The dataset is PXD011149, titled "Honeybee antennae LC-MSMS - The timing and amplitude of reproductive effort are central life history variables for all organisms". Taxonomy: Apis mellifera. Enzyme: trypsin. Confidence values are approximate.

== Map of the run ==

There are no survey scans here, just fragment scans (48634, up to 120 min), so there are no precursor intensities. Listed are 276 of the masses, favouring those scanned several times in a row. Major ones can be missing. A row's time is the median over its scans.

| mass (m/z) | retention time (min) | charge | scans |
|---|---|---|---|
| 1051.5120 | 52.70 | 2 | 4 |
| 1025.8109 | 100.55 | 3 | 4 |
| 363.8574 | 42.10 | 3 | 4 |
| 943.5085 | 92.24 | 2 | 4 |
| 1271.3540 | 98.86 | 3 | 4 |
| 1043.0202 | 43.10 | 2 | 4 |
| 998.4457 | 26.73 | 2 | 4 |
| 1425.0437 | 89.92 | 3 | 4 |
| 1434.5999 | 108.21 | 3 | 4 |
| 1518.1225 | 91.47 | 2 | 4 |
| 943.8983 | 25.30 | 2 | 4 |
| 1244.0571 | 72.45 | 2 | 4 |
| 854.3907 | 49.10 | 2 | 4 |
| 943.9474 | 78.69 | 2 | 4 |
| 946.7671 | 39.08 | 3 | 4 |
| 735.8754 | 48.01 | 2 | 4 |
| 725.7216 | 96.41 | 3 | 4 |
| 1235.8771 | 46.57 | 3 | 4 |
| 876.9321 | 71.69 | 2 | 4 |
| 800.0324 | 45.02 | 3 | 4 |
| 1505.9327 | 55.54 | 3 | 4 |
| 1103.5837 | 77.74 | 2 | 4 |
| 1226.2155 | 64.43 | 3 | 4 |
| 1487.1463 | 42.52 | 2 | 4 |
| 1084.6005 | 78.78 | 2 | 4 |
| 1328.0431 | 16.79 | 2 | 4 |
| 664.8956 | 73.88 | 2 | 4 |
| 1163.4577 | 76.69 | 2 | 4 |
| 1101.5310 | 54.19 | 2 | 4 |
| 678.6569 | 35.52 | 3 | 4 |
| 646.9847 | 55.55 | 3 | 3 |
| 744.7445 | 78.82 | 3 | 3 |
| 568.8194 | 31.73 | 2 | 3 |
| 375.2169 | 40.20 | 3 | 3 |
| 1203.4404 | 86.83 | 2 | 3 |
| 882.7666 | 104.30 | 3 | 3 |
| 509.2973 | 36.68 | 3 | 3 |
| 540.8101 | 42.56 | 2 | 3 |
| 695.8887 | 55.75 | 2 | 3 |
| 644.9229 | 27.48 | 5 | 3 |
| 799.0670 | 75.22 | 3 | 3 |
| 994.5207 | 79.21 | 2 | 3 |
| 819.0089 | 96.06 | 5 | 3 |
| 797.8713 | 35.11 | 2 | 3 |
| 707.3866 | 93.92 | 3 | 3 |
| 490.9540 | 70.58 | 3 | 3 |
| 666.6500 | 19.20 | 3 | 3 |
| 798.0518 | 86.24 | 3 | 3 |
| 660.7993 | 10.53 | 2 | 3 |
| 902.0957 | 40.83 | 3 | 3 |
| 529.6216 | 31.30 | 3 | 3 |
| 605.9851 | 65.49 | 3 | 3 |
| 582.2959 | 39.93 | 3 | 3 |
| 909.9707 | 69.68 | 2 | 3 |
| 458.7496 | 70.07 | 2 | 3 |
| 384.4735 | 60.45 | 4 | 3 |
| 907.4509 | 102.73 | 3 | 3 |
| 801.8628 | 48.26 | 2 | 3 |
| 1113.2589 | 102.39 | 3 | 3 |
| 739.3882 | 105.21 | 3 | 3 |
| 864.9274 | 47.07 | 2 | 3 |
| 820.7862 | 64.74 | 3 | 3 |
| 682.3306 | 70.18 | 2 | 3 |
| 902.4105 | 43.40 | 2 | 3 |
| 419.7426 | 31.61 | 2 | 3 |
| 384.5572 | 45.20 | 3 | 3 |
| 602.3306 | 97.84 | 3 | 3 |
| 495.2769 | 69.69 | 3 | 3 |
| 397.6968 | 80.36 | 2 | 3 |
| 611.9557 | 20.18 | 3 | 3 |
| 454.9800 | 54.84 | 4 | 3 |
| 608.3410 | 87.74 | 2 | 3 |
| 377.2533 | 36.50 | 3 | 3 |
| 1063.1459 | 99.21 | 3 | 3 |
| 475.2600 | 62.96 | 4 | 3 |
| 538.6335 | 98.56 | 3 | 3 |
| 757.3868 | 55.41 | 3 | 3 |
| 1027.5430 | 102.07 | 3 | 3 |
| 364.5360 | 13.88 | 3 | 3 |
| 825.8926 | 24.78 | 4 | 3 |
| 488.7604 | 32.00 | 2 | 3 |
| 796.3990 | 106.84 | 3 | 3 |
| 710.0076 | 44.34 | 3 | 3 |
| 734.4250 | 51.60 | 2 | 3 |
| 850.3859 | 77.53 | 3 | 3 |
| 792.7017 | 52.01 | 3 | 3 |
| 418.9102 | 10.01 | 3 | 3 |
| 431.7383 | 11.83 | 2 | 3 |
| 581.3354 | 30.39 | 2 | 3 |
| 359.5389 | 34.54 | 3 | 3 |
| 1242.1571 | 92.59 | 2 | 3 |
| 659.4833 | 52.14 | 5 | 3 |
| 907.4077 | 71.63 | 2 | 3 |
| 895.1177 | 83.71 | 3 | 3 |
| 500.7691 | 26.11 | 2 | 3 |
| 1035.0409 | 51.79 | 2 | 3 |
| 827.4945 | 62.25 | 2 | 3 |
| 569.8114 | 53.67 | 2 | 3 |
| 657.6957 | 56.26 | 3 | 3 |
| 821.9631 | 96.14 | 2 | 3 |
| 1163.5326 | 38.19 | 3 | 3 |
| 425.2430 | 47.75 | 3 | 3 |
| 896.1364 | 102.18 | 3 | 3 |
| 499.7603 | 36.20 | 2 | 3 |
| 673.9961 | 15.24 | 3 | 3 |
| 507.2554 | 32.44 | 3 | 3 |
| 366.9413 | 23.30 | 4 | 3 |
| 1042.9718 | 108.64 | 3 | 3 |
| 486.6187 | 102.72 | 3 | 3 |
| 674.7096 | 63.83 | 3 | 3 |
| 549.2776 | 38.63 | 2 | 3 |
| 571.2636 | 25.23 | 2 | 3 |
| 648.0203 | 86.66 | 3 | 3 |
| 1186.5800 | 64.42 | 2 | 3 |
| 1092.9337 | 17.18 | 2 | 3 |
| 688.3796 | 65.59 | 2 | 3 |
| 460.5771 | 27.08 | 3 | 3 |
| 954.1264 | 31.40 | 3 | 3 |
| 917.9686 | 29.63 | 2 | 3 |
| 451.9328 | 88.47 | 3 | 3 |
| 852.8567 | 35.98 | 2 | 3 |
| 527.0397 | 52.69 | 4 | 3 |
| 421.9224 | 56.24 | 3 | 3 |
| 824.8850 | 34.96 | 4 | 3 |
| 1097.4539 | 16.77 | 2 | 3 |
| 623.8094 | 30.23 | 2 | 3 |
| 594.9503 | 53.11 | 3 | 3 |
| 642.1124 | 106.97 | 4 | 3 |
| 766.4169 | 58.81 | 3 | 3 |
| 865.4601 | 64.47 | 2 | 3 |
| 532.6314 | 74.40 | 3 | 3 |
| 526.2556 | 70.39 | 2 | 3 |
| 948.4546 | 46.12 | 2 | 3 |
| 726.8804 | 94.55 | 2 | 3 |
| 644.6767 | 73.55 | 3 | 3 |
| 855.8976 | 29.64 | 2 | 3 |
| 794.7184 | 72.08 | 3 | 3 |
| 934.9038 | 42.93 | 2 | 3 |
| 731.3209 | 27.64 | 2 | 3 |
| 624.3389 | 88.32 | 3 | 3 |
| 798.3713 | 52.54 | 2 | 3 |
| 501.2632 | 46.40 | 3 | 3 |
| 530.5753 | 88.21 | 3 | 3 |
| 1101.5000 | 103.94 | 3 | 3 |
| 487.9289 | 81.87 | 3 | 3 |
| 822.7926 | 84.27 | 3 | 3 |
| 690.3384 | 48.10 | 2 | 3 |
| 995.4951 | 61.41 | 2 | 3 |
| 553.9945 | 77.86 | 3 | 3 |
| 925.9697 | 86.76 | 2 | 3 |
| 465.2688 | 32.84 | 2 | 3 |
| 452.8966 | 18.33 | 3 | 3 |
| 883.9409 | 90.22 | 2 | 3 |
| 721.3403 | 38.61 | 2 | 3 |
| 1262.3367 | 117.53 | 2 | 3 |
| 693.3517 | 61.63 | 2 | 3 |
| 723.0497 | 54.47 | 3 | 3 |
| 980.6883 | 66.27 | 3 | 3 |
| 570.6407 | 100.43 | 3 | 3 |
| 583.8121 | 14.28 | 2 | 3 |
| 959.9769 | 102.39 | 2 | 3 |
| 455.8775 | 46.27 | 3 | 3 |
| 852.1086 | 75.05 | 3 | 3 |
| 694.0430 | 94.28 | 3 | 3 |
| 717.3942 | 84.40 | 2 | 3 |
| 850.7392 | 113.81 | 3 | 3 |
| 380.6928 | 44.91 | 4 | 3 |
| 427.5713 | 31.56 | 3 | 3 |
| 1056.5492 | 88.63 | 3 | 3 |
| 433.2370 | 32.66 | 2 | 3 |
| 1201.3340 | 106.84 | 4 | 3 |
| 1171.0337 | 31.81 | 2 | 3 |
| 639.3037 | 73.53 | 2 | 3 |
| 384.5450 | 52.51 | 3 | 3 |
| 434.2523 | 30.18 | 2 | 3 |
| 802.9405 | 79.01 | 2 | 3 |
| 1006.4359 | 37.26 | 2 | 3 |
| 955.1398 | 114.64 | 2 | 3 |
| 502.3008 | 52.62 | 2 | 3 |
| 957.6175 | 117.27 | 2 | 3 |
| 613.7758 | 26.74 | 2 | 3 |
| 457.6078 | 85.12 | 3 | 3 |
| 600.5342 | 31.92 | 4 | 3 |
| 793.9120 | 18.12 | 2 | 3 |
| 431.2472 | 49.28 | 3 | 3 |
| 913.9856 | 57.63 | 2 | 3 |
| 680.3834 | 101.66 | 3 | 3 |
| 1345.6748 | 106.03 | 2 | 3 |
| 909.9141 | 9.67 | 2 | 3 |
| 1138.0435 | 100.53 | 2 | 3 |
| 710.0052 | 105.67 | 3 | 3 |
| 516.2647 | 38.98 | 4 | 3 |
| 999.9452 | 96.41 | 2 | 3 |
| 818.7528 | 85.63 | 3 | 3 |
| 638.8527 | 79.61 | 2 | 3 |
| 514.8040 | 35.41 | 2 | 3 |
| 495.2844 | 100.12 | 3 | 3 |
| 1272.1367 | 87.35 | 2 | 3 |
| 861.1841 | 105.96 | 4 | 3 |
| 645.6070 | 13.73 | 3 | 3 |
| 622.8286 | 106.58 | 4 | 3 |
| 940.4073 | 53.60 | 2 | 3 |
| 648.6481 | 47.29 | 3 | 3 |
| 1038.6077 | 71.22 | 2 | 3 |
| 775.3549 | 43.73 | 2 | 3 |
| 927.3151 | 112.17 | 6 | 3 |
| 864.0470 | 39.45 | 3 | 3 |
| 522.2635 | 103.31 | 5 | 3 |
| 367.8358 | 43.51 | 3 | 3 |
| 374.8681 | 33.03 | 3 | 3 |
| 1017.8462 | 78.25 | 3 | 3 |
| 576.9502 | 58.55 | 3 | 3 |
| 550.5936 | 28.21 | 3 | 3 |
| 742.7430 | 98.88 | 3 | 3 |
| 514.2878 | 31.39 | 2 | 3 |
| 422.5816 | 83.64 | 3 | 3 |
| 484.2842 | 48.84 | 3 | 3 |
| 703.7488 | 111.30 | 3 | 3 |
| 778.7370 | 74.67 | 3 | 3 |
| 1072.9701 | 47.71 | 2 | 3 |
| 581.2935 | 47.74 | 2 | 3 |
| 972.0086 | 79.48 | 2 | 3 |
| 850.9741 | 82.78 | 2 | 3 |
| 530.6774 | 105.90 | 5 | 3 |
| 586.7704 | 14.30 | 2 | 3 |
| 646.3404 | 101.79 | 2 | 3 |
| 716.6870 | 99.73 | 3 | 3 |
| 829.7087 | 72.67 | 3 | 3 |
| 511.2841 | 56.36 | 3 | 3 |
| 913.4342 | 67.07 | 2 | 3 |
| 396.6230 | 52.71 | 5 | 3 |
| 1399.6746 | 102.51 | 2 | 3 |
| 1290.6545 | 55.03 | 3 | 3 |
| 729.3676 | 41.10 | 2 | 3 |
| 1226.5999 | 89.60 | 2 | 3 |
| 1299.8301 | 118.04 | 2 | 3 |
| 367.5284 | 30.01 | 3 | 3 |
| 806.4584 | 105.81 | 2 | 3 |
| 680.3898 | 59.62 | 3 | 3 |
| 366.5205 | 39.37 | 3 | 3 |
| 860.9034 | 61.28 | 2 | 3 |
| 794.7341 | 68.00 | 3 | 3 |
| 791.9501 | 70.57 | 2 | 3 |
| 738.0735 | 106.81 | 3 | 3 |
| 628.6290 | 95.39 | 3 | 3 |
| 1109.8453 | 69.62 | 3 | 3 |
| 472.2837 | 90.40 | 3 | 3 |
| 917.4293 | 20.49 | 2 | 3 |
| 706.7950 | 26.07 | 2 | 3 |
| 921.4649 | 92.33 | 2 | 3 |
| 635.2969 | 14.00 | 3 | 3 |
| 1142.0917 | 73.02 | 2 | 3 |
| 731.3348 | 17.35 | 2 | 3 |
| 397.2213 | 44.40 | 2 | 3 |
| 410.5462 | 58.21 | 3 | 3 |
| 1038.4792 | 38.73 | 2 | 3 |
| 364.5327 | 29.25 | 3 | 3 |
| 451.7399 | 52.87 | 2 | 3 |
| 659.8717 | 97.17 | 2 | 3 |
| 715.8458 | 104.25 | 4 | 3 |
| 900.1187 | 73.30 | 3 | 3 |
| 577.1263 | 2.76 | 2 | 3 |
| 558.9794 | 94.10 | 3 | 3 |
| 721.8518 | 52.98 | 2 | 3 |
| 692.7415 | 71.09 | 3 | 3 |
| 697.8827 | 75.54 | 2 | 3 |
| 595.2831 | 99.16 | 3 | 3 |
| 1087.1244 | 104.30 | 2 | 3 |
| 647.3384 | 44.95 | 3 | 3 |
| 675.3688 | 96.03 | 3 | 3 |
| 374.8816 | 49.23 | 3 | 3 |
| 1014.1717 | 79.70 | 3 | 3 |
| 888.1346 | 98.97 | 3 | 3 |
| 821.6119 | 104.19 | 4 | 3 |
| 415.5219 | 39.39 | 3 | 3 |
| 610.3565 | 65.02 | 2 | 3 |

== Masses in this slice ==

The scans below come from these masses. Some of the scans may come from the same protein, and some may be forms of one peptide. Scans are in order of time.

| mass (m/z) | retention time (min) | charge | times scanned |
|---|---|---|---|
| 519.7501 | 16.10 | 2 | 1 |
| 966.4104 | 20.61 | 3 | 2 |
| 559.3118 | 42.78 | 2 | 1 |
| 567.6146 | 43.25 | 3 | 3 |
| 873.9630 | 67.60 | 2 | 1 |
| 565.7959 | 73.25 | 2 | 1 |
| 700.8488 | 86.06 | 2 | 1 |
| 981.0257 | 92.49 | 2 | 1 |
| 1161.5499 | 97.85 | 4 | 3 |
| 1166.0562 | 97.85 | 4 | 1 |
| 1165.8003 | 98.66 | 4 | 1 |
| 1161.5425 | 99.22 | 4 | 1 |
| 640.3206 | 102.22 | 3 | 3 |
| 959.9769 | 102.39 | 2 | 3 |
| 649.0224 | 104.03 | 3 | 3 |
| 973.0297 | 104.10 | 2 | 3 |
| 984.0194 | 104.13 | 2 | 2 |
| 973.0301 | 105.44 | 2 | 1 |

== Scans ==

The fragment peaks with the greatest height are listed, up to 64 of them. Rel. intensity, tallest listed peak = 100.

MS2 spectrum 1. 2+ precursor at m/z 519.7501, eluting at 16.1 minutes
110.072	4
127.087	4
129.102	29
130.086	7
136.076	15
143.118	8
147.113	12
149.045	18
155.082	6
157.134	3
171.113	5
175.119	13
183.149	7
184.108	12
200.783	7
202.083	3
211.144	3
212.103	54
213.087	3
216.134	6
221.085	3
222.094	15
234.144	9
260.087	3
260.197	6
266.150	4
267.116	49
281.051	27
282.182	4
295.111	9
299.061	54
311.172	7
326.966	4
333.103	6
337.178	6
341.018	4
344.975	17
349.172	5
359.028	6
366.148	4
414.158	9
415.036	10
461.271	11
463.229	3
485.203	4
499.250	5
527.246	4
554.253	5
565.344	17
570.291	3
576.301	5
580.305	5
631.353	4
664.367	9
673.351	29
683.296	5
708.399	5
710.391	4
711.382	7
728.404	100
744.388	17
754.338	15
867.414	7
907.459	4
Likeliest peptide: MYAPDSNIK (high)
From: UDP-glucuronosyltransferase 1-3 (LOC413043, A0A7M7MKM0)
Ions assigned:
mz,ion
129.10,y1-H2O
130.09,y1-NH3
136.08,immonium Y
147.11,y1
260.20,y2
267.12,a2
295.11,b2
337.18,y6 2+
366.15,b3
414.16,int. PDSN
461.27,y4
527.25,int. PDSNI
576.30,y5
673.35,y6
744.39,y7
907.46,y8

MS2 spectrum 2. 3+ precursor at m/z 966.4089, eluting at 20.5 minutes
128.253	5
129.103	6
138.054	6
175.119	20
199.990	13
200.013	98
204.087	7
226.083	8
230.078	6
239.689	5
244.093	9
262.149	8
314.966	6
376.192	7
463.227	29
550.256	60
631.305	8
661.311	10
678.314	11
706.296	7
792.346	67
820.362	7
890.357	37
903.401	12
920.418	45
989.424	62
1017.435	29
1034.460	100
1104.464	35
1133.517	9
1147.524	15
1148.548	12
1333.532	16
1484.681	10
Likeliest peptide: DDGYRGPEVDNDSSNEINQNQSSNSR (high)
From: Mitoferrin-1 isoform X1 (552801, A0A7M7TFZ1)
Ions assigned:
mz,ion
175.12,y1
226.08,int. NE-H2O
230.08,int. DN
244.09,int. NE
262.15,y2
376.19,y3
463.23,y4
550.26,y5
678.31,y6
792.35,y7
890.36,b8
903.40,y8-NH3
920.42,y8
989.42,b9
1017.44,y9-NH3
1034.46,y9
1104.46,b10
1147.52,y10
1333.53,b12

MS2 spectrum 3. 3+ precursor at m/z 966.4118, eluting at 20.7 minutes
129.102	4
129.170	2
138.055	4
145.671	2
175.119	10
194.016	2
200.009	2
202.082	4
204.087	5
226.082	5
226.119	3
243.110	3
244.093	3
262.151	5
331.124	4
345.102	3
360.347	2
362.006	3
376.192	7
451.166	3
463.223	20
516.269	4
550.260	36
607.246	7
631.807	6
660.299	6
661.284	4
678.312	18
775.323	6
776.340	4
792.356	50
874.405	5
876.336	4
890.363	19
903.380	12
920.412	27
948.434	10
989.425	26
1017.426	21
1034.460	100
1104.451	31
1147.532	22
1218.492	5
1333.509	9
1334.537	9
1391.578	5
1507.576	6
The same precursor as scan 2 and at about the same time. Recurring here: scan 2's y3, y4, y5, y6, y7, y8, y9 and y10.
Likeliest peptide: DDGYRGPEVDNDSSNEINQNQSSNSR (high)
From: Mitoferrin-1 isoform X1 (552801, A0A7M7TFZ1)
Ions assigned:
mz,ion
175.12,y1
202.08,int. SN
226.08,int. NE-H2O
243.11,int. NQ
244.09,int. NE
262.15,y2
331.12,int. SNE
345.10,int. DND
376.19,y3
463.22,y4
550.26,y5
607.25,b5
660.30,y6-H2O
661.28,y6-NH3
678.31,y6
775.32,y7-NH3
792.36,y7
890.36,b8
903.38,y8-NH3
920.41,y8
989.43,b9
1017.43,y9-NH3
1034.46,y9
1104.45,b10
1147.53,y10
1218.49,b11
1333.51,b12
1391.58,y25 2+
1507.58,b14

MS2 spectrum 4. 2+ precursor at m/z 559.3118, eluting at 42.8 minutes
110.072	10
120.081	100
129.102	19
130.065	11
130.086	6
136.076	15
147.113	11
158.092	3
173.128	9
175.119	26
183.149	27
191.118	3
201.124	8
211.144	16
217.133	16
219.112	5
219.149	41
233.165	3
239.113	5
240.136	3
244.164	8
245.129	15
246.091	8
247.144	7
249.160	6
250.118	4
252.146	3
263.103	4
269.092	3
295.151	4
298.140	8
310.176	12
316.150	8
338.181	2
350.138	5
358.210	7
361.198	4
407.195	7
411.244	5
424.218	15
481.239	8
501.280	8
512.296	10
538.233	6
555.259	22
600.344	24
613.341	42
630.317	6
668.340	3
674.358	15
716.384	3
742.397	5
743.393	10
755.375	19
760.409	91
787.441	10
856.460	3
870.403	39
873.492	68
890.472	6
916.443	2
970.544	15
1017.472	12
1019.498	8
Likeliest peptide: FPLFTTVHR (high)
From: Glycerol-3-phosphate dehydrogenase [NAD(+)] (726445, A0A7M7MN83)
Ions assigned:
mz,ion
110.07,immonium H
120.08,immonium F
158.09,y1-NH3
173.13,int. TV-CO
175.12,y1
183.15,int. PL-CO
201.12,int. TV
211.14,int. PL
217.13,a2
245.13,b2
295.15,y2-NH3
338.18,int. TVH
358.21,b3
411.24,y3
512.30,y4
613.34,y5
742.40,y6-H2O
760.41,y6
856.46,y7-NH3
873.49,y7
970.54,y8

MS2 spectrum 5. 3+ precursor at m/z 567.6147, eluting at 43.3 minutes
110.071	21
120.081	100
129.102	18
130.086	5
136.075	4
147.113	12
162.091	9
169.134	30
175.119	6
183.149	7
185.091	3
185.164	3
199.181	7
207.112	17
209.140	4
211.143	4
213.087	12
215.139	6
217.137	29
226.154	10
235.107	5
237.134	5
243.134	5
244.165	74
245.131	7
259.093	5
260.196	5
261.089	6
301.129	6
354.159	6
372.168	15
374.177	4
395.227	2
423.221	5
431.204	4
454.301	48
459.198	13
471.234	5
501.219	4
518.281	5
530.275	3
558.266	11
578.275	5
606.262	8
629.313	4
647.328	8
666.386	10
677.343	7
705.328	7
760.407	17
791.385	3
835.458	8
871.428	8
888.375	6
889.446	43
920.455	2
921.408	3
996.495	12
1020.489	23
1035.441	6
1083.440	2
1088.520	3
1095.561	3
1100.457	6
Likeliest peptide: FSSFHVSENPDPLPK (high)
From: UDP-glucuronosyltransferase 1-3 (LOC413043, A0A7M7MKM0)
Ions assigned:
mz,ion
110.07,immonium H
120.08,immonium F
129.10,y1-H2O
130.09,y1-NH3
147.11,y1
183.15,int. PL-CO
185.09,int. PD-CO
207.11,a2
209.14,int. HV-CO
211.14,int. PL
213.09,int. PD
226.15,y2-H2O
235.11,b2
237.13,int. HV
244.17,y2
372.17,int. SFH
423.22,int. PDPL
454.30,y4
459.20,int. SSFH
471.23,int. SFHV
578.28,a5
606.26,b5
666.39,y6
677.34,a6
705.33,b6
921.41,b8
996.50,y9
1035.44,b9
1095.56,y10

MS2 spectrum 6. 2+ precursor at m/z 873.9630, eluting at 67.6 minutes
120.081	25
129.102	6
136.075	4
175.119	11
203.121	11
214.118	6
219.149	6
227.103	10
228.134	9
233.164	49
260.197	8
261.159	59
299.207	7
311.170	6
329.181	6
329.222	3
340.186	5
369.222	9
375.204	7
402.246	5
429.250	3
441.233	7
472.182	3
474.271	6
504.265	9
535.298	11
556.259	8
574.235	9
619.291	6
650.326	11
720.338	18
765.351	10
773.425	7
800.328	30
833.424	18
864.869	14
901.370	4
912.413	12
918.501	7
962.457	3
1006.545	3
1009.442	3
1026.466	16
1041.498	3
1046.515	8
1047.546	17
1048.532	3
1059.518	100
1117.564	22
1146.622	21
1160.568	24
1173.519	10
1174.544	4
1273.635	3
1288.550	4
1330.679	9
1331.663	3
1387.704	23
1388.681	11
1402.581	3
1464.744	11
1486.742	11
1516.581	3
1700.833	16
Likeliest peptide: IFVGGLTPEITDEDIK (high)
From: RNA-binding protein squid (725626, A0A7M7GWU1)
Ions assigned:
mz,ion
120.08,immonium F
129.10,y1-H2O
214.12,int. VGG
227.10,int. PE
228.13,int. GGL
233.16,a2
260.20,y2
261.16,b2
329.18,int. GGLT
340.19,int. PEI
441.23,int. LTPE
474.27,b5
504.27,y4
556.26,int. PEITD
619.29,y5
720.34,y6
833.42,y7
962.46,y8
1041.50,y9-H2O
1059.52,y9
1160.57,y10
1273.64,y11
1330.68,y12
1387.70,y13
1486.74,y14

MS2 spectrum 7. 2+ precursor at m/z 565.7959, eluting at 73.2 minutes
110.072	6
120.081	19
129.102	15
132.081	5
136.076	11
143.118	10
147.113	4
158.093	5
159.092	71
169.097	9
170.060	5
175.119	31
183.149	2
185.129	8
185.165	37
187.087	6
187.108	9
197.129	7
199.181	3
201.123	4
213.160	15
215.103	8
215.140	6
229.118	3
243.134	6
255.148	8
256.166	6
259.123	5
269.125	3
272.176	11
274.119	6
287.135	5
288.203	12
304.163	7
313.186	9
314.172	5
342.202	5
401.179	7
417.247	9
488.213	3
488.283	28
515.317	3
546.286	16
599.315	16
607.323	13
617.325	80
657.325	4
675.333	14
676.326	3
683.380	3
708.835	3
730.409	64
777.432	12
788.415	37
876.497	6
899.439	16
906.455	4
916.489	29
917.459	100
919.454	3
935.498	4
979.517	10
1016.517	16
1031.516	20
Likeliest peptide: VDWIEALER (high)
From: UDP-glucuronosyltransferase 1-3 (LOC413043, A0A7M7MKM0)
Ions assigned:
mz,ion
158.09,y1-NH3
159.09,immonium W
175.12,y1
185.13,int. AL
187.11,a2
215.10,b2
215.14,int. IE-CO
243.13,int. IE
287.14,y2-NH3
304.16,y2
314.17,int. IEA
401.18,b3
417.25,y3
488.28,y4
599.32,y5-H2O
617.33,y5
730.41,y6
916.49,y7
1031.52,y8

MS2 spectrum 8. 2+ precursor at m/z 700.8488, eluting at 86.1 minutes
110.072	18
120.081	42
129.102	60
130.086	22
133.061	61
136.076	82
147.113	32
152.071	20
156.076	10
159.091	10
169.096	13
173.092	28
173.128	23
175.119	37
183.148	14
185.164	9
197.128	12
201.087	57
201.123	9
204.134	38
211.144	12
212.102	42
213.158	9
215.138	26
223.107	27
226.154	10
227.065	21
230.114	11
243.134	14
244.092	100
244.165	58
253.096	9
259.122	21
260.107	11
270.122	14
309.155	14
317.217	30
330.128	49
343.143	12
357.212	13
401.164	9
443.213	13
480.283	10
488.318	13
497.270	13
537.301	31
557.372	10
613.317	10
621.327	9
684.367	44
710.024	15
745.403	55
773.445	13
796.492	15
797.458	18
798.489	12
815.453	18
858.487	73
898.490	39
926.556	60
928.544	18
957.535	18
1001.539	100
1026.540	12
Likeliest peptide: DQMQTLFGYLGK (high)
From: Probable splicing factor, arginine/serine-rich 7 (LOC727299, A0A7M7SQX5)
Ions assigned:
mz,ion
120.08,immonium F
129.10,y1-H2O
130.09,y1-NH3
136.08,immonium Y
147.11,y1
204.13,y2
227.07,b2-NH3
244.09,b2
317.22,y3
480.28,y4
537.30,y5
684.37,y6
797.46,y7
898.49,y8
Probably mixed in: AEELVLGDVVEVK/2 at m/z 700.39, with b2 201.09, b3 330.13, b4 443.21, y7 745.40, y8 858.49

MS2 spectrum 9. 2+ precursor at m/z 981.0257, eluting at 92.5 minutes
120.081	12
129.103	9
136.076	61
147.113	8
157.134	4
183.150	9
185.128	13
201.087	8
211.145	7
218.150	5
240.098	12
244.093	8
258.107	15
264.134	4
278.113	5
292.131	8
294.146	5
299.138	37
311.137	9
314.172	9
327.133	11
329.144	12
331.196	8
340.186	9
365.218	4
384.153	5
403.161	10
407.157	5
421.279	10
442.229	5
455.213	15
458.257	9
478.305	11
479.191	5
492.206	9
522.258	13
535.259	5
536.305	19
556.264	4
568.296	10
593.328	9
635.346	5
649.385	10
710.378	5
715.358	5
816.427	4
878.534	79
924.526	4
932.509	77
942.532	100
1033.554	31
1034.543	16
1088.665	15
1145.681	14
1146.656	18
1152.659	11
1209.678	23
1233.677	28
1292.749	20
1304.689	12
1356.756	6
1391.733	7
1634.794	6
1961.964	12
Likeliest peptide: LAEQYFGPLPPLIDIM[Oxidation]K (high)
From: UDP-glucuronosyltransferase 1-3 (LOC413043, A0A7M7MKM0)
Ions assigned:
mz,ion
120.08,immonium F
129.10,y1-H2O
136.08,immonium Y
147.11,y1
157.13,a2
185.13,b2
294.15,y2
314.17,b3
329.14,int. AEQ
421.28,int. LPPL
442.23,b4
458.26,y4-CH4SO
492.21,int. AEQY
522.26,y4
536.31,int. PPLID
635.35,y5
878.53,y8-CH4SO
924.53,y8-H2O
942.53,y8
1088.67,y10-CH4SO
1152.66,y10
1209.68,y11
1356.76,y12
Probably mixed in: YYGGESASITPLEDLFAK/2 at m/z 980.98, with y2 218.15, b2 327.13, y3 365.22, b3 384.15, y4 478.31, y5 593.33, y8 932.51, y9 1033.55, y11 1233.68, y13 1391.73

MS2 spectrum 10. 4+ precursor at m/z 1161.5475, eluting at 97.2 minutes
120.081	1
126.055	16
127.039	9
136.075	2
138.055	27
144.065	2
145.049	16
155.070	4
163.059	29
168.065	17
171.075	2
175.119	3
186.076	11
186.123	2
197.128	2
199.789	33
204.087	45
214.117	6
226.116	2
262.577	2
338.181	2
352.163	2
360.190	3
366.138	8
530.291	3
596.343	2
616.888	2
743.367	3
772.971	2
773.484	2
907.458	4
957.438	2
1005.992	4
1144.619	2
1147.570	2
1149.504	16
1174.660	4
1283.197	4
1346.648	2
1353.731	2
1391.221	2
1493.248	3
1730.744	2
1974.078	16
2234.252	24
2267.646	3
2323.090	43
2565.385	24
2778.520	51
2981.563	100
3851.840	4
Likeliest peptide: N[Glycan:HexNAc2Hex9]VSMIFINEADVLTPGRPILPNIVR (fairly high)
From: UDP-glucuronosyltransferase 1-3 (LOC413043, A0A7M7MKM0)
Ions assigned:
mz,ion
120.08,immonium F
138.06,ox HexNAc fragment
144.07,ox HexNAc fragment
168.07,ox HexNAc-2H2O
175.12,y1
186.08,ox HexNAc-H2O
186.12,a2
204.09,ox HexNAc
214.12,b2
366.14,ox HexHexNAc
772.97,y14 2+
1283.20,y23 2+
1974.08,y18
2234.25,y20
2565.39,y23
2778.52,Y0
2981.56,Y1

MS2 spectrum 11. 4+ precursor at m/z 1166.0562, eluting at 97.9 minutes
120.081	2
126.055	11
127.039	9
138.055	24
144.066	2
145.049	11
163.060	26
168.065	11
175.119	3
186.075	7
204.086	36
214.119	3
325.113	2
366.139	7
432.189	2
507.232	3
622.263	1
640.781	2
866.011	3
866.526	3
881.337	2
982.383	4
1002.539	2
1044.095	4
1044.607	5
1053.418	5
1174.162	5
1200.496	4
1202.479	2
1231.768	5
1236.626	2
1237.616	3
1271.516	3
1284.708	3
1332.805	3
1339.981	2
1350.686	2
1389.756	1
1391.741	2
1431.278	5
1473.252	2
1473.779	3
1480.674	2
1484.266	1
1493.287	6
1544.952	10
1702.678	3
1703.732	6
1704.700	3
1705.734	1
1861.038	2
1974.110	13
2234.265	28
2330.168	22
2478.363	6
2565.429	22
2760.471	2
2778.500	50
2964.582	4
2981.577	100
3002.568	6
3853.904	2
Likeliest peptide: NVSMIFINEADVLTPGRPILPNIVR plus an N-glycan near 1882 Da; its composition is open, taking the precursor as the M+1 isotope peak (fairly high)
From: UDP-glucuronosyltransferase 1-3 (LOC413043, A0A7M7MKM0)
Ions assigned:
mz,ion
120.08,immonium F
138.06,ox HexNAc fragment
144.07,ox HexNAc fragment
168.07,ox HexNAc-2H2O
175.12,y1
186.08,ox HexNAc-H2O
204.09,ox HexNAc
214.12,b2
366.14,ox HexHexNAc
432.19,b4
866.01,y16 2+
1044.10,y19 2+
1174.16,y21 2+
1231.77,y11
1332.81,y12
1389.76,Y0 2+
1544.95,y14
1974.11,y18
2234.27,y20
2478.36,y22
2565.43,y23
2778.50,Y0
2981.58,Y1

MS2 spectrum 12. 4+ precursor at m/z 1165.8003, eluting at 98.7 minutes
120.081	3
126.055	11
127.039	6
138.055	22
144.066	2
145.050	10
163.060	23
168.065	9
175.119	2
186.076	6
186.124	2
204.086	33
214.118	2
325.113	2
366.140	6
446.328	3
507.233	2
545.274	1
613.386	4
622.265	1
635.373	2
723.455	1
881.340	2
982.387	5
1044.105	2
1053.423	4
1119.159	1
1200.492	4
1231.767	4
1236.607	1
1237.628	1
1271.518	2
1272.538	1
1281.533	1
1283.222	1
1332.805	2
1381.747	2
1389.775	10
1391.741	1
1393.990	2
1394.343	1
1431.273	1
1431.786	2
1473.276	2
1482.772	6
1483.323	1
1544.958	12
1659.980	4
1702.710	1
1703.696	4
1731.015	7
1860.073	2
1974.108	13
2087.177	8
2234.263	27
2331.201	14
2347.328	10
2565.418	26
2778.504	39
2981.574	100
Likeliest peptide: NVSMIFINEADVLTPGRPILPNIVR plus an N-glycan near 1882 Da; its composition is open (fairly high)
From: UDP-glucuronosyltransferase 1-3 (LOC413043, A0A7M7MKM0)
Ions assigned:
mz,ion
120.08,immonium F
138.06,ox HexNAc fragment
144.07,ox HexNAc fragment
168.07,ox HexNAc-2H2O
175.12,y1
186.08,ox HexNAc-H2O
186.12,a2
204.09,ox HexNAc
214.12,b2
366.14,ox HexHexNAc
545.27,b5
723.46,y13 2+
1044.11,y19 2+
1231.77,y11
1283.22,y23 2+
1332.81,y12
1389.78,Y0 2+
1544.96,y14
1659.98,y15
1731.02,y16
1860.07,y17
1974.11,y18
2087.18,y19
2234.26,y20
2347.33,y21
2565.42,y23
2778.50,Y0
2981.57,Y1

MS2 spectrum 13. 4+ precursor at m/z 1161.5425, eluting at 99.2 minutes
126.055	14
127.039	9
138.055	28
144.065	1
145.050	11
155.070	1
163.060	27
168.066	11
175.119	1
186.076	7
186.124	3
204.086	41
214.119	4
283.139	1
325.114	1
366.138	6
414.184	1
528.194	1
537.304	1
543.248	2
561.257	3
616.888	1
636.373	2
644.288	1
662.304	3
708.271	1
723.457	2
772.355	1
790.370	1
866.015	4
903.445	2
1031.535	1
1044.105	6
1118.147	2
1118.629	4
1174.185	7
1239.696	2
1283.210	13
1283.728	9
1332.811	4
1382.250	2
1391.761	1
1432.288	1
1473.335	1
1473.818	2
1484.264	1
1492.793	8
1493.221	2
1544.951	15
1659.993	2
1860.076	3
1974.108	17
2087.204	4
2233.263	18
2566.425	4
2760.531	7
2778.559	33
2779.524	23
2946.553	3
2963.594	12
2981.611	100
Likeliest peptide: N[Glycan:HexNAc2Hex9]VSMIFINEADVLTPGRPILPNIVR (fairly high)
From: UDP-glucuronosyltransferase 1-3 (LOC413043, A0A7M7MKM0)
Ions assigned:
mz,ion
138.06,ox HexNAc fragment
144.07,ox HexNAc fragment
168.07,ox HexNAc-2H2O
175.12,y1
186.08,ox HexNAc-H2O
186.12,a2
204.09,ox HexNAc
214.12,b2
283.14,b3-H2O
366.14,ox HexHexNAc
414.18,b4-H2O
528.19,ox Hex2HexNAc
723.46,y13 2+
866.02,y16 2+
1044.11,y19 2+
1174.19,y21 2+
1239.70,y22 2+
1283.21,y23 2+
1332.81,y12
1544.95,y14
1659.99,y15
1860.08,y17
1974.11,y18
2087.20,y19
2778.56,Y0
2981.61,Y1

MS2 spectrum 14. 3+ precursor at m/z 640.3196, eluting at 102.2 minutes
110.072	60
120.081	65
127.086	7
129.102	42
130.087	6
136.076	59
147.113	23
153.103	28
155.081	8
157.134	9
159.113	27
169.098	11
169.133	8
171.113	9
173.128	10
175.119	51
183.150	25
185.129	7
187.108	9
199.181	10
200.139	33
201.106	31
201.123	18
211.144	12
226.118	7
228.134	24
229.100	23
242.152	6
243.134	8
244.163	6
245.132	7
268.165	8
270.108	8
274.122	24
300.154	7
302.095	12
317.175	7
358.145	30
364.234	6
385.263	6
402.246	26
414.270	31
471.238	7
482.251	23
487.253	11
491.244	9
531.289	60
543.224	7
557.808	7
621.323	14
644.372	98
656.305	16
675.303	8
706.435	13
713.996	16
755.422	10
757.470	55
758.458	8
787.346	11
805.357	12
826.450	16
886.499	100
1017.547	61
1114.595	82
Likeliest peptide: IC[Carbamidomethyl]IGETMPMELIENLR (high)
From: Glycerol-3-phosphate dehydrogenase [NAD(+)] (726445, A0A7M7MN83)
Ions assigned:
mz,ion
171.11,int. IG
175.12,y1
200.14,int. NL-CO
201.11,int. MP-CO
228.13,int. NL
229.10,int. MP
243.13,int. EL
274.12,b2
300.15,int. IGE
358.15,int. PME
402.25,y3
531.29,y4
644.37,y5
656.31,b6-H2O
787.35,b7-H2O
805.36,b7
886.50,y7
1017.55,y8
1114.60,y9

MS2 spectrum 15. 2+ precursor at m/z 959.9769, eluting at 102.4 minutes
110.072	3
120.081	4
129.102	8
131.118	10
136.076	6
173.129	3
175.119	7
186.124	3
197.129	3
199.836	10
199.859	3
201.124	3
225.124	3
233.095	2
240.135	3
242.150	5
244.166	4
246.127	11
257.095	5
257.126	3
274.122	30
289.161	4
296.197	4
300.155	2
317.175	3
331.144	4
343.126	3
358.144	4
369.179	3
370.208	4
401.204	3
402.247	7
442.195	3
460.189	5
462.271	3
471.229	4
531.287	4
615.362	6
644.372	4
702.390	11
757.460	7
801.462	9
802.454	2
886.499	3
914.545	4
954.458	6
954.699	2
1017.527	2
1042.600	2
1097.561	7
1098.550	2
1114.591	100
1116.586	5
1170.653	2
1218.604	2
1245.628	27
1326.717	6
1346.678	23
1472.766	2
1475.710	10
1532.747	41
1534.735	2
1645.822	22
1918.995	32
Same neutral mass as scan 14, at another charge and at about the same time. Shared peaks include scan 14's b2, y1, y3, y4, y5, y7, y8 and y9.
Likeliest peptide: IC[Carbamidomethyl]IGETMPMELIENLR (high)
From: Glycerol-3-phosphate dehydrogenase [NAD(+)] (726445, A0A7M7MN83)
Ions assigned:
mz,ion
175.12,y1
233.10,int. TM
246.13,a2
274.12,b2
300.16,int. IGE
331.14,int. C[Carbamidomethyl]IG
358.14,int. PME
401.20,int. IGET
402.25,y3
460.19,int. C[Carbamidomethyl]IGE
471.23,int. PMEL
531.29,y4
644.37,y5
757.46,y6
886.50,y7
1017.53,y8
1097.56,y9-NH3
1114.59,y9
1245.63,y10
1346.68,y11
1475.71,y12
1532.75,y13
1645.82,y14

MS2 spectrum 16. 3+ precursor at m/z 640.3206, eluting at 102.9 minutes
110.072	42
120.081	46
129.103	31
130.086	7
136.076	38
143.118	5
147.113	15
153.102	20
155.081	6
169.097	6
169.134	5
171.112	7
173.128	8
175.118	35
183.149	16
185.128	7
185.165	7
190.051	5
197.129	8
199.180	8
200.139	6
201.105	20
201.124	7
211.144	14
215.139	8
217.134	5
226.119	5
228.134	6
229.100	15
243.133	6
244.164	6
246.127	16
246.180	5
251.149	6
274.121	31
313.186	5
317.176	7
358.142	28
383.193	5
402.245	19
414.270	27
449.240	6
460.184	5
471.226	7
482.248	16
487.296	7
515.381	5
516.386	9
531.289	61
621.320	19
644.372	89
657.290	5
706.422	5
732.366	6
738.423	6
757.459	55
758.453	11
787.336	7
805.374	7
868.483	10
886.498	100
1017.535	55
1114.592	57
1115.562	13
The same neutral mass as scan 15, in a different charge state. Shared peaks include scan 15's y1, y3, y4, y5, y6, y7, y8 and y9.
Likeliest peptide: IC[Carbamidomethyl]IGETMPMELIENLR (high)
From: Glycerol-3-phosphate dehydrogenase [NAD(+)] (726445, A0A7M7MN83)
Ions assigned:
mz,ion
143.12,int. IG-CO
171.11,int. IG
175.12,y1
200.14,int. NL-CO
201.11,int. MP-CO
215.14,int. EL-CO
228.13,int. NL
229.10,int. MP
243.13,int. EL
246.13,a2
274.12,b2
358.14,int. PME
402.25,y3
460.18,int. C[Carbamidomethyl]IGE
471.23,int. PMEL
531.29,y4
644.37,y5
757.46,y6
787.34,b7-H2O
868.48,y7-H2O
886.50,y7
1017.54,y8
1114.59,y9

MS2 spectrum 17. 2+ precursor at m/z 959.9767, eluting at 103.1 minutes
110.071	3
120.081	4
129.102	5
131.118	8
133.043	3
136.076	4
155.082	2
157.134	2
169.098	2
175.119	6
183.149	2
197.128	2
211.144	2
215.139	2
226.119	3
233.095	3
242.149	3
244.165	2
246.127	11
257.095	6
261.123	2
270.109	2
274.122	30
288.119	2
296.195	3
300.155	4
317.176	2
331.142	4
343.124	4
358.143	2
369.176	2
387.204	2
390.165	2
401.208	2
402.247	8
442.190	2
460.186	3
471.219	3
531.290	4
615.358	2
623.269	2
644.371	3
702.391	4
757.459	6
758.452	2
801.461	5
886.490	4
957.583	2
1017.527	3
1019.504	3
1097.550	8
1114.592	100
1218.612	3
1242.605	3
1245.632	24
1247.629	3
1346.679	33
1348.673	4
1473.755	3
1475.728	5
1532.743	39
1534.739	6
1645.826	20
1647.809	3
Same precursor as scan 15. The peaks in common include scan 15's y6, y7, y9, y10, y11, y12, y13 and y14.
Likeliest peptide: IC[Carbamidomethyl]IGETMPMELIENLR (high)
From: Glycerol-3-phosphate dehydrogenase [NAD(+)] (726445, A0A7M7MN83)
Ions assigned:
mz,ion
133.04,immonium C(cam)
175.12,y1
233.10,int. TM
246.13,a2
270.11,int. GET-H2O
274.12,b2
288.12,int. GET
300.16,int. IGE
331.14,int. C[Carbamidomethyl]IG
358.14,int. PME
387.20,b3
402.25,y3
460.19,int. C[Carbamidomethyl]IGE
531.29,y4
644.37,y5
757.46,y6
886.49,y7
1114.59,y9
1245.63,y10
1346.68,y11
1475.73,y12
1532.74,y13
1645.83,y14

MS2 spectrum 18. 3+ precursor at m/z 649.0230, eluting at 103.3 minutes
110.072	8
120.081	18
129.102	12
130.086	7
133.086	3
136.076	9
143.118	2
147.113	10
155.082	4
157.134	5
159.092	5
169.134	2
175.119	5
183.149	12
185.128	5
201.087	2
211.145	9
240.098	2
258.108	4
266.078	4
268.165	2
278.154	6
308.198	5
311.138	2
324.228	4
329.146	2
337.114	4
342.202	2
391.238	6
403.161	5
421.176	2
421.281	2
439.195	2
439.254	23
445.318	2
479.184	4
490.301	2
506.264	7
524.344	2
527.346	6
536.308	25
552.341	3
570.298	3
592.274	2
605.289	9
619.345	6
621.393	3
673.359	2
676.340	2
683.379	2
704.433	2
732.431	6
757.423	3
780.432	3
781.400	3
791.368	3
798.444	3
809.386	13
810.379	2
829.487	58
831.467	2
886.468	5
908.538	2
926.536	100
Compared with scan 9, this peptide measures about 15.99 Da lighter. Recurring here: scan 9's b2 and y1. Shifted by that mass: scan 9's y2 to 278.15, y4 to 506.26, y5 to 619.35, y8 to 926.54.
Likeliest peptide: LAEQYFGPLPPLIDIMK (high)
From: UDP-glucuronosyltransferase 1-3 (LOC413043, A0A7M7MKM0)
Ions assigned:
mz,ion
120.08,immonium F
129.10,y1-H2O
130.09,y1-NH3
136.08,immonium Y
147.11,y1
155.08,int. GP
157.13,a2
183.15,int. PL-CO
185.13,b2
201.09,int. AE
211.15,int. PL
240.10,int. EQ-H2O
258.11,int. EQ
268.17,int. GPL
278.15,y2
308.20,int. PLP
311.14,int. YF
324.23,int. PLI
329.15,int. AEQ
342.20,int. LID
391.24,y3
421.28,int. LPPL
439.20,int. QYF
439.25,int. PLID
506.26,y4
536.31,int. PPLID
552.34,int. PLIDI
605.29,b5
619.35,y5
683.38,int. PLIDIM
732.43,y6
791.37,b7-H2O
809.39,b7
829.49,y7
908.54,y8-H2O
926.54,y8

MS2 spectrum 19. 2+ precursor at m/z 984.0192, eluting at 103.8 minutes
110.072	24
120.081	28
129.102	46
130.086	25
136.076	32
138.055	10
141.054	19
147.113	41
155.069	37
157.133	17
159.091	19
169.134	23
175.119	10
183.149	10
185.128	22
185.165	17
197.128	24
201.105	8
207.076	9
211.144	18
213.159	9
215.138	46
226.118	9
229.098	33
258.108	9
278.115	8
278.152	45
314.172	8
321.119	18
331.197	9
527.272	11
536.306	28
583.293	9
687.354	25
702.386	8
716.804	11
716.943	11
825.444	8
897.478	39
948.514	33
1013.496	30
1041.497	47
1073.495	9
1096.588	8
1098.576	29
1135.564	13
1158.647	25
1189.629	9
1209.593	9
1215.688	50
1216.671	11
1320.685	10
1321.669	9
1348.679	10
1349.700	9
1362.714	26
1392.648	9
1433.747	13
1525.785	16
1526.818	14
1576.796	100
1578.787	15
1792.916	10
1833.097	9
Against scan 18, the neutral mass is about 21.98 Da heavier. The peaks in common include scan 18's b2, y1 and y2. Shifted by that mass: scan 18's y8 to 948.51.
Likeliest peptide: LAEQYFGPLPPLIDIMK + a sodium ion in place of a proton (+21.982 Da) (site open) (fairly high)
From: UDP-glucuronosyltransferase 1-3 (LOC413043, A0A7M7MKM0)
Ions assigned:
mz,ion
120.08,immonium F
129.10,y1-H2O
130.09,y1-NH3
136.08,immonium Y
147.11,y1
157.13,a2
185.13,b2
278.15,y2
314.17,b3
948.51,y8
1098.58,b10-H2O
1158.65,y10
1215.69,y11
1525.79,y13
1576.80,b14

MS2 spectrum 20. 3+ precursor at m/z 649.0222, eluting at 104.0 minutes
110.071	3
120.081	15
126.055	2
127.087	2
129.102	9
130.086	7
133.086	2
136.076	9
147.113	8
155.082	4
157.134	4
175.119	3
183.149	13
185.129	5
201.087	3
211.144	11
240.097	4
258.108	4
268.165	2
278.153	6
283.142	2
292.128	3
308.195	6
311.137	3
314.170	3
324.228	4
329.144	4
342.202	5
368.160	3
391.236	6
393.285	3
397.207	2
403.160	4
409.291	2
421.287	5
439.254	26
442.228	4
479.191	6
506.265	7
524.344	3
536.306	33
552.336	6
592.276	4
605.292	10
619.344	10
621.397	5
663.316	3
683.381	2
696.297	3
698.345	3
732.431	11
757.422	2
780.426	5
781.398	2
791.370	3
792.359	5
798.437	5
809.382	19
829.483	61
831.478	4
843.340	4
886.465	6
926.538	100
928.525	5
The same precursor as scan 18. The peaks in common include scan 18's y1, y2, y3, y4, y5, y6, y7 and y8.
Likeliest peptide: LAEQYFGPLPPLIDIMK (high)
From: UDP-glucuronosyltransferase 1-3 (LOC413043, A0A7M7MKM0)
Ions assigned:
mz,ion
120.08,immonium F
127.09,int. GP-CO
129.10,y1-H2O
130.09,y1-NH3
136.08,immonium Y
147.11,y1
155.08,int. GP
157.13,a2
183.15,int. PL-CO
185.13,b2
201.09,int. AE
211.14,int. PL
240.10,int. EQ-H2O
258.11,int. EQ
268.17,int. GPL
278.15,y2
283.14,int. YF-CO
292.13,int. QY
308.20,int. PLP
311.14,int. YF
314.17,b3
324.23,int. PLI
329.14,int. AEQ
342.20,int. LID
368.16,int. YFG
391.24,y3
439.25,int. PLID
442.23,b4
506.27,y4
536.31,int. PPLID
552.34,int. PLIDI
605.29,b5
619.34,y5
683.38,int. PLIDIM
732.43,y6
791.37,b7-H2O
792.36,b7-NH3
809.38,b7
829.48,y7
926.54,y8

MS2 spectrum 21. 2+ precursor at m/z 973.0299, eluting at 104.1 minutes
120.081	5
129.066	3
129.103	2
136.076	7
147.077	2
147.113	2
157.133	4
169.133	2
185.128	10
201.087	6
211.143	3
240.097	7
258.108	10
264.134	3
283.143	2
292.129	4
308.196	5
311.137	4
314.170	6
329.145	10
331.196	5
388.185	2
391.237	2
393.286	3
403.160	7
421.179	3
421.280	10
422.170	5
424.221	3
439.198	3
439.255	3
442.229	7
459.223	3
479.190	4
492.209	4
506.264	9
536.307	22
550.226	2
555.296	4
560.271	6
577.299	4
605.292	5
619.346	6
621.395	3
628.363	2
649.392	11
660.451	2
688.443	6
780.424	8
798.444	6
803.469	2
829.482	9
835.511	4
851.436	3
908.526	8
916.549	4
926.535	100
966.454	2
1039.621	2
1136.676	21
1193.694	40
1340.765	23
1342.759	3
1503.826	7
Same neutral mass as scan 20, at another charge and at about the same time. The peaks in common include scan 20's b4, b5, y1, y3, y4, y5, y7 and y8.
Likeliest peptide: LAEQYFGPLPPLIDIMK (high)
From: UDP-glucuronosyltransferase 1-3 (LOC413043, A0A7M7MKM0)
Ions assigned:
mz,ion
120.08,immonium F
129.10,y1-H2O
136.08,immonium Y
147.11,y1
157.13,a2
185.13,b2
201.09,int. AE
211.14,int. PL
240.10,int. EQ-H2O
258.11,int. EQ
264.13,int. QY-CO
283.14,int. YF-CO
292.13,int. QY
308.20,int. PLP
311.14,int. YF
314.17,b3
329.15,int. AEQ
391.24,y3
421.28,int. LPPL
424.22,b4-H2O
439.20,int. QYF
439.26,int. PLID
442.23,b4
492.21,int. AEQY
506.26,y4
536.31,int. PPLID
577.30,a5
605.29,b5
619.35,y5
649.39,int. PPLIDI
829.48,y7
908.53,y8-H2O
926.54,y8
1039.62,y9
1136.68,y10
1193.69,y11
1340.77,y12
1503.83,y13

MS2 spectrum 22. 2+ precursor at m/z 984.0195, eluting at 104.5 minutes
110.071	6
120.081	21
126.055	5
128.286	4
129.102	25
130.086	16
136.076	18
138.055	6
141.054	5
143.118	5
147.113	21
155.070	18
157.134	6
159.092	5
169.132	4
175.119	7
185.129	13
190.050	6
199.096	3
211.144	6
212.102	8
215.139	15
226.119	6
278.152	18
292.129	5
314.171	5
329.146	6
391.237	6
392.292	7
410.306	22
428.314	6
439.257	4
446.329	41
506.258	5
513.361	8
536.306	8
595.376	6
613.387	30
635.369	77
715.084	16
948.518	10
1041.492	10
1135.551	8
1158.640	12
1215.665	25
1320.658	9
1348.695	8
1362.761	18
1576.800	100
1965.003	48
The same neutral mass and time as scan 19, whose b2, b3, b14, y2, y8, y10 and y11 are here too. So this is probably the same peptide, although on its own this scan gives no match.
Likeliest peptide: unidentified

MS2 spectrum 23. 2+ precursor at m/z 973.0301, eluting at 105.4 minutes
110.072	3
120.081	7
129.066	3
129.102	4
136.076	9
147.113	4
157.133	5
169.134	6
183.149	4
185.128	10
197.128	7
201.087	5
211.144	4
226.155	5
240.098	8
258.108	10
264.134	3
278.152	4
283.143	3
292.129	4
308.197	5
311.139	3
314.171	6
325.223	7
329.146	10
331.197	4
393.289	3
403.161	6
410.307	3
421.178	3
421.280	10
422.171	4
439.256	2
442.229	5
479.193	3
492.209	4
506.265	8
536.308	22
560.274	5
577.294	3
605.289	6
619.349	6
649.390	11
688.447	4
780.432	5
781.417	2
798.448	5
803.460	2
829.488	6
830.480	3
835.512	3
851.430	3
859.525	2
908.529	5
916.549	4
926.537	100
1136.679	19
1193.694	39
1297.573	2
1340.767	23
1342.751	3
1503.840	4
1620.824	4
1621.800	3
The same precursor as scan 21. Shared peaks include that scan's y4, y5, y7, y8, y10, y11, y12 and y13.
Likeliest peptide: LAEQYFGPLPPLIDIMK (high)
From: UDP-glucuronosyltransferase 1-3 (LOC413043, A0A7M7MKM0)
Ions assigned:
mz,ion
120.08,immonium F
129.10,y1-H2O
136.08,immonium Y
147.11,y1
157.13,a2
183.15,int. PL-CO
185.13,b2
201.09,int. AE
211.14,int. PL
240.10,int. EQ-H2O
258.11,int. EQ
264.13,int. QY-CO
278.15,y2
283.14,int. YF-CO
292.13,int. QY
308.20,int. PLP
311.14,int. YF
314.17,b3
329.15,int. AEQ
421.28,int. LPPL
439.26,int. PLID
442.23,b4
492.21,int. AEQY
506.27,y4
536.31,int. PPLID
577.29,a5
605.29,b5
619.35,y5
649.39,int. PPLIDI
829.49,y7
908.53,y8-H2O
926.54,y8
1136.68,y10
1193.69,y11
1340.77,y12
1503.84,y13

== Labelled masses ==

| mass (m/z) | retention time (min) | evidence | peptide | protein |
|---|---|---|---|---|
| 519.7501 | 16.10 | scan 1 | MYAPDSNIK | UDP-glucuronosyltransferase 1-3 (A0A7M7MKM0) |
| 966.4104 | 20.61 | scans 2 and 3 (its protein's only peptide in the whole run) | DDGYRGPEVDNDSSNEINQNQSSNSR | Mitoferrin-1 isoform X1 (A0A7M7TFZ1) (rests on one peptide) |
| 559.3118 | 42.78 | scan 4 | FPLFTTVHR | Glycerol-3-phosphate dehydrogenase [NAD(+)] (A0A7M7MN83) |
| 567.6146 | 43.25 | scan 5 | FSSFHVSENPDPLPK | UDP-glucuronosyltransferase 1-3 (A0A7M7MKM0) |
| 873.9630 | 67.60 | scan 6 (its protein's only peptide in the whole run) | IFVGGLTPEITDEDIK | RNA-binding protein squid (A0A7M7GWU1) (rests on one peptide) |
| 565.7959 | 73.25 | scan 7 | VDWIEALER | UDP-glucuronosyltransferase 1-3 (A0A7M7MKM0) |
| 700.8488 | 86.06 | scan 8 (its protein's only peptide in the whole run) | DQMQTLFGYLGK | Probable splicing factor, arginine/serine-rich 7 (A0A7M7SQX5) (rests on one peptide) |
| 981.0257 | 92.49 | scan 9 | LAEQYFGPLPPLIDIM[Oxidation]K | UDP-glucuronosyltransferase 1-3 (A0A7M7MKM0) |
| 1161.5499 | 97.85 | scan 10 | N[Glycan:HexNAc2Hex9]VSMIFINEADVLTPGRPILPNIVR | UDP-glucuronosyltransferase 1-3 (A0A7M7MKM0) |
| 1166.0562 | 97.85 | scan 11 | NVSMIFINEADVLTPGRPILPNIVR plus an N-glycan near 1882 Da; its composition is open, taking the precursor as the M+1 isotope peak | UDP-glucuronosyltransferase 1-3 (A0A7M7MKM0) |
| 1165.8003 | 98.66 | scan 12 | NVSMIFINEADVLTPGRPILPNIVR carrying about 1882 Da of N-glycan of unsettled composition | UDP-glucuronosyltransferase 1-3 (A0A7M7MKM0) |
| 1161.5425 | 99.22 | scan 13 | N[Glycan:HexNAc2Hex9]VSMIFINEADVLTPGRPILPNIVR | UDP-glucuronosyltransferase 1-3 (A0A7M7MKM0) |
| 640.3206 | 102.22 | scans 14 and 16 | IC[Carbamidomethyl]IGETMPMELIENLR | Glycerol-3-phosphate dehydrogenase [NAD(+)] (A0A7M7MN83) |
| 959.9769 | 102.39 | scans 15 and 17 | IC[Carbamidomethyl]IGETMPMELIENLR | Glycerol-3-phosphate dehydrogenase [NAD(+)] (A0A7M7MN83) |
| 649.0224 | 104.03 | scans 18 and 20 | LAEQYFGPLPPLIDIMK | UDP-glucuronosyltransferase 1-3 (A0A7M7MKM0) |
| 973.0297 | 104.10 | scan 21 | LAEQYFGPLPPLIDIMK | UDP-glucuronosyltransferase 1-3 (A0A7M7MKM0) |
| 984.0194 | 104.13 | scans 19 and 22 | LAEQYFGPLPPLIDIMK plus a sodium ion in place of a proton (+21.982 Da), site not determined | UDP-glucuronosyltransferase 1-3 (A0A7M7MKM0) |
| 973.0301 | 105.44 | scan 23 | LAEQYFGPLPPLIDIMK | UDP-glucuronosyltransferase 1-3 (A0A7M7MKM0) |

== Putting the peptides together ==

- Scans 1, 5, 7, 9, 10, 11, 12, 13, 18, 19, 20, 21 and 23: 5 peptides of UDP-glucuronosyltransferase 1-3 (LOC413043, A0A7M7MKM0). These scans cover residues 97-105, 127-135 and 228-284 of its 529 residues.
- Scans 4, 14, 15, 16 and 17: 2 peptides of Glycerol-3-phosphate dehydrogenase [NAD(+)] (726445, A0A7M7MN83). These scans cover residues 320-344 of its 368 residues.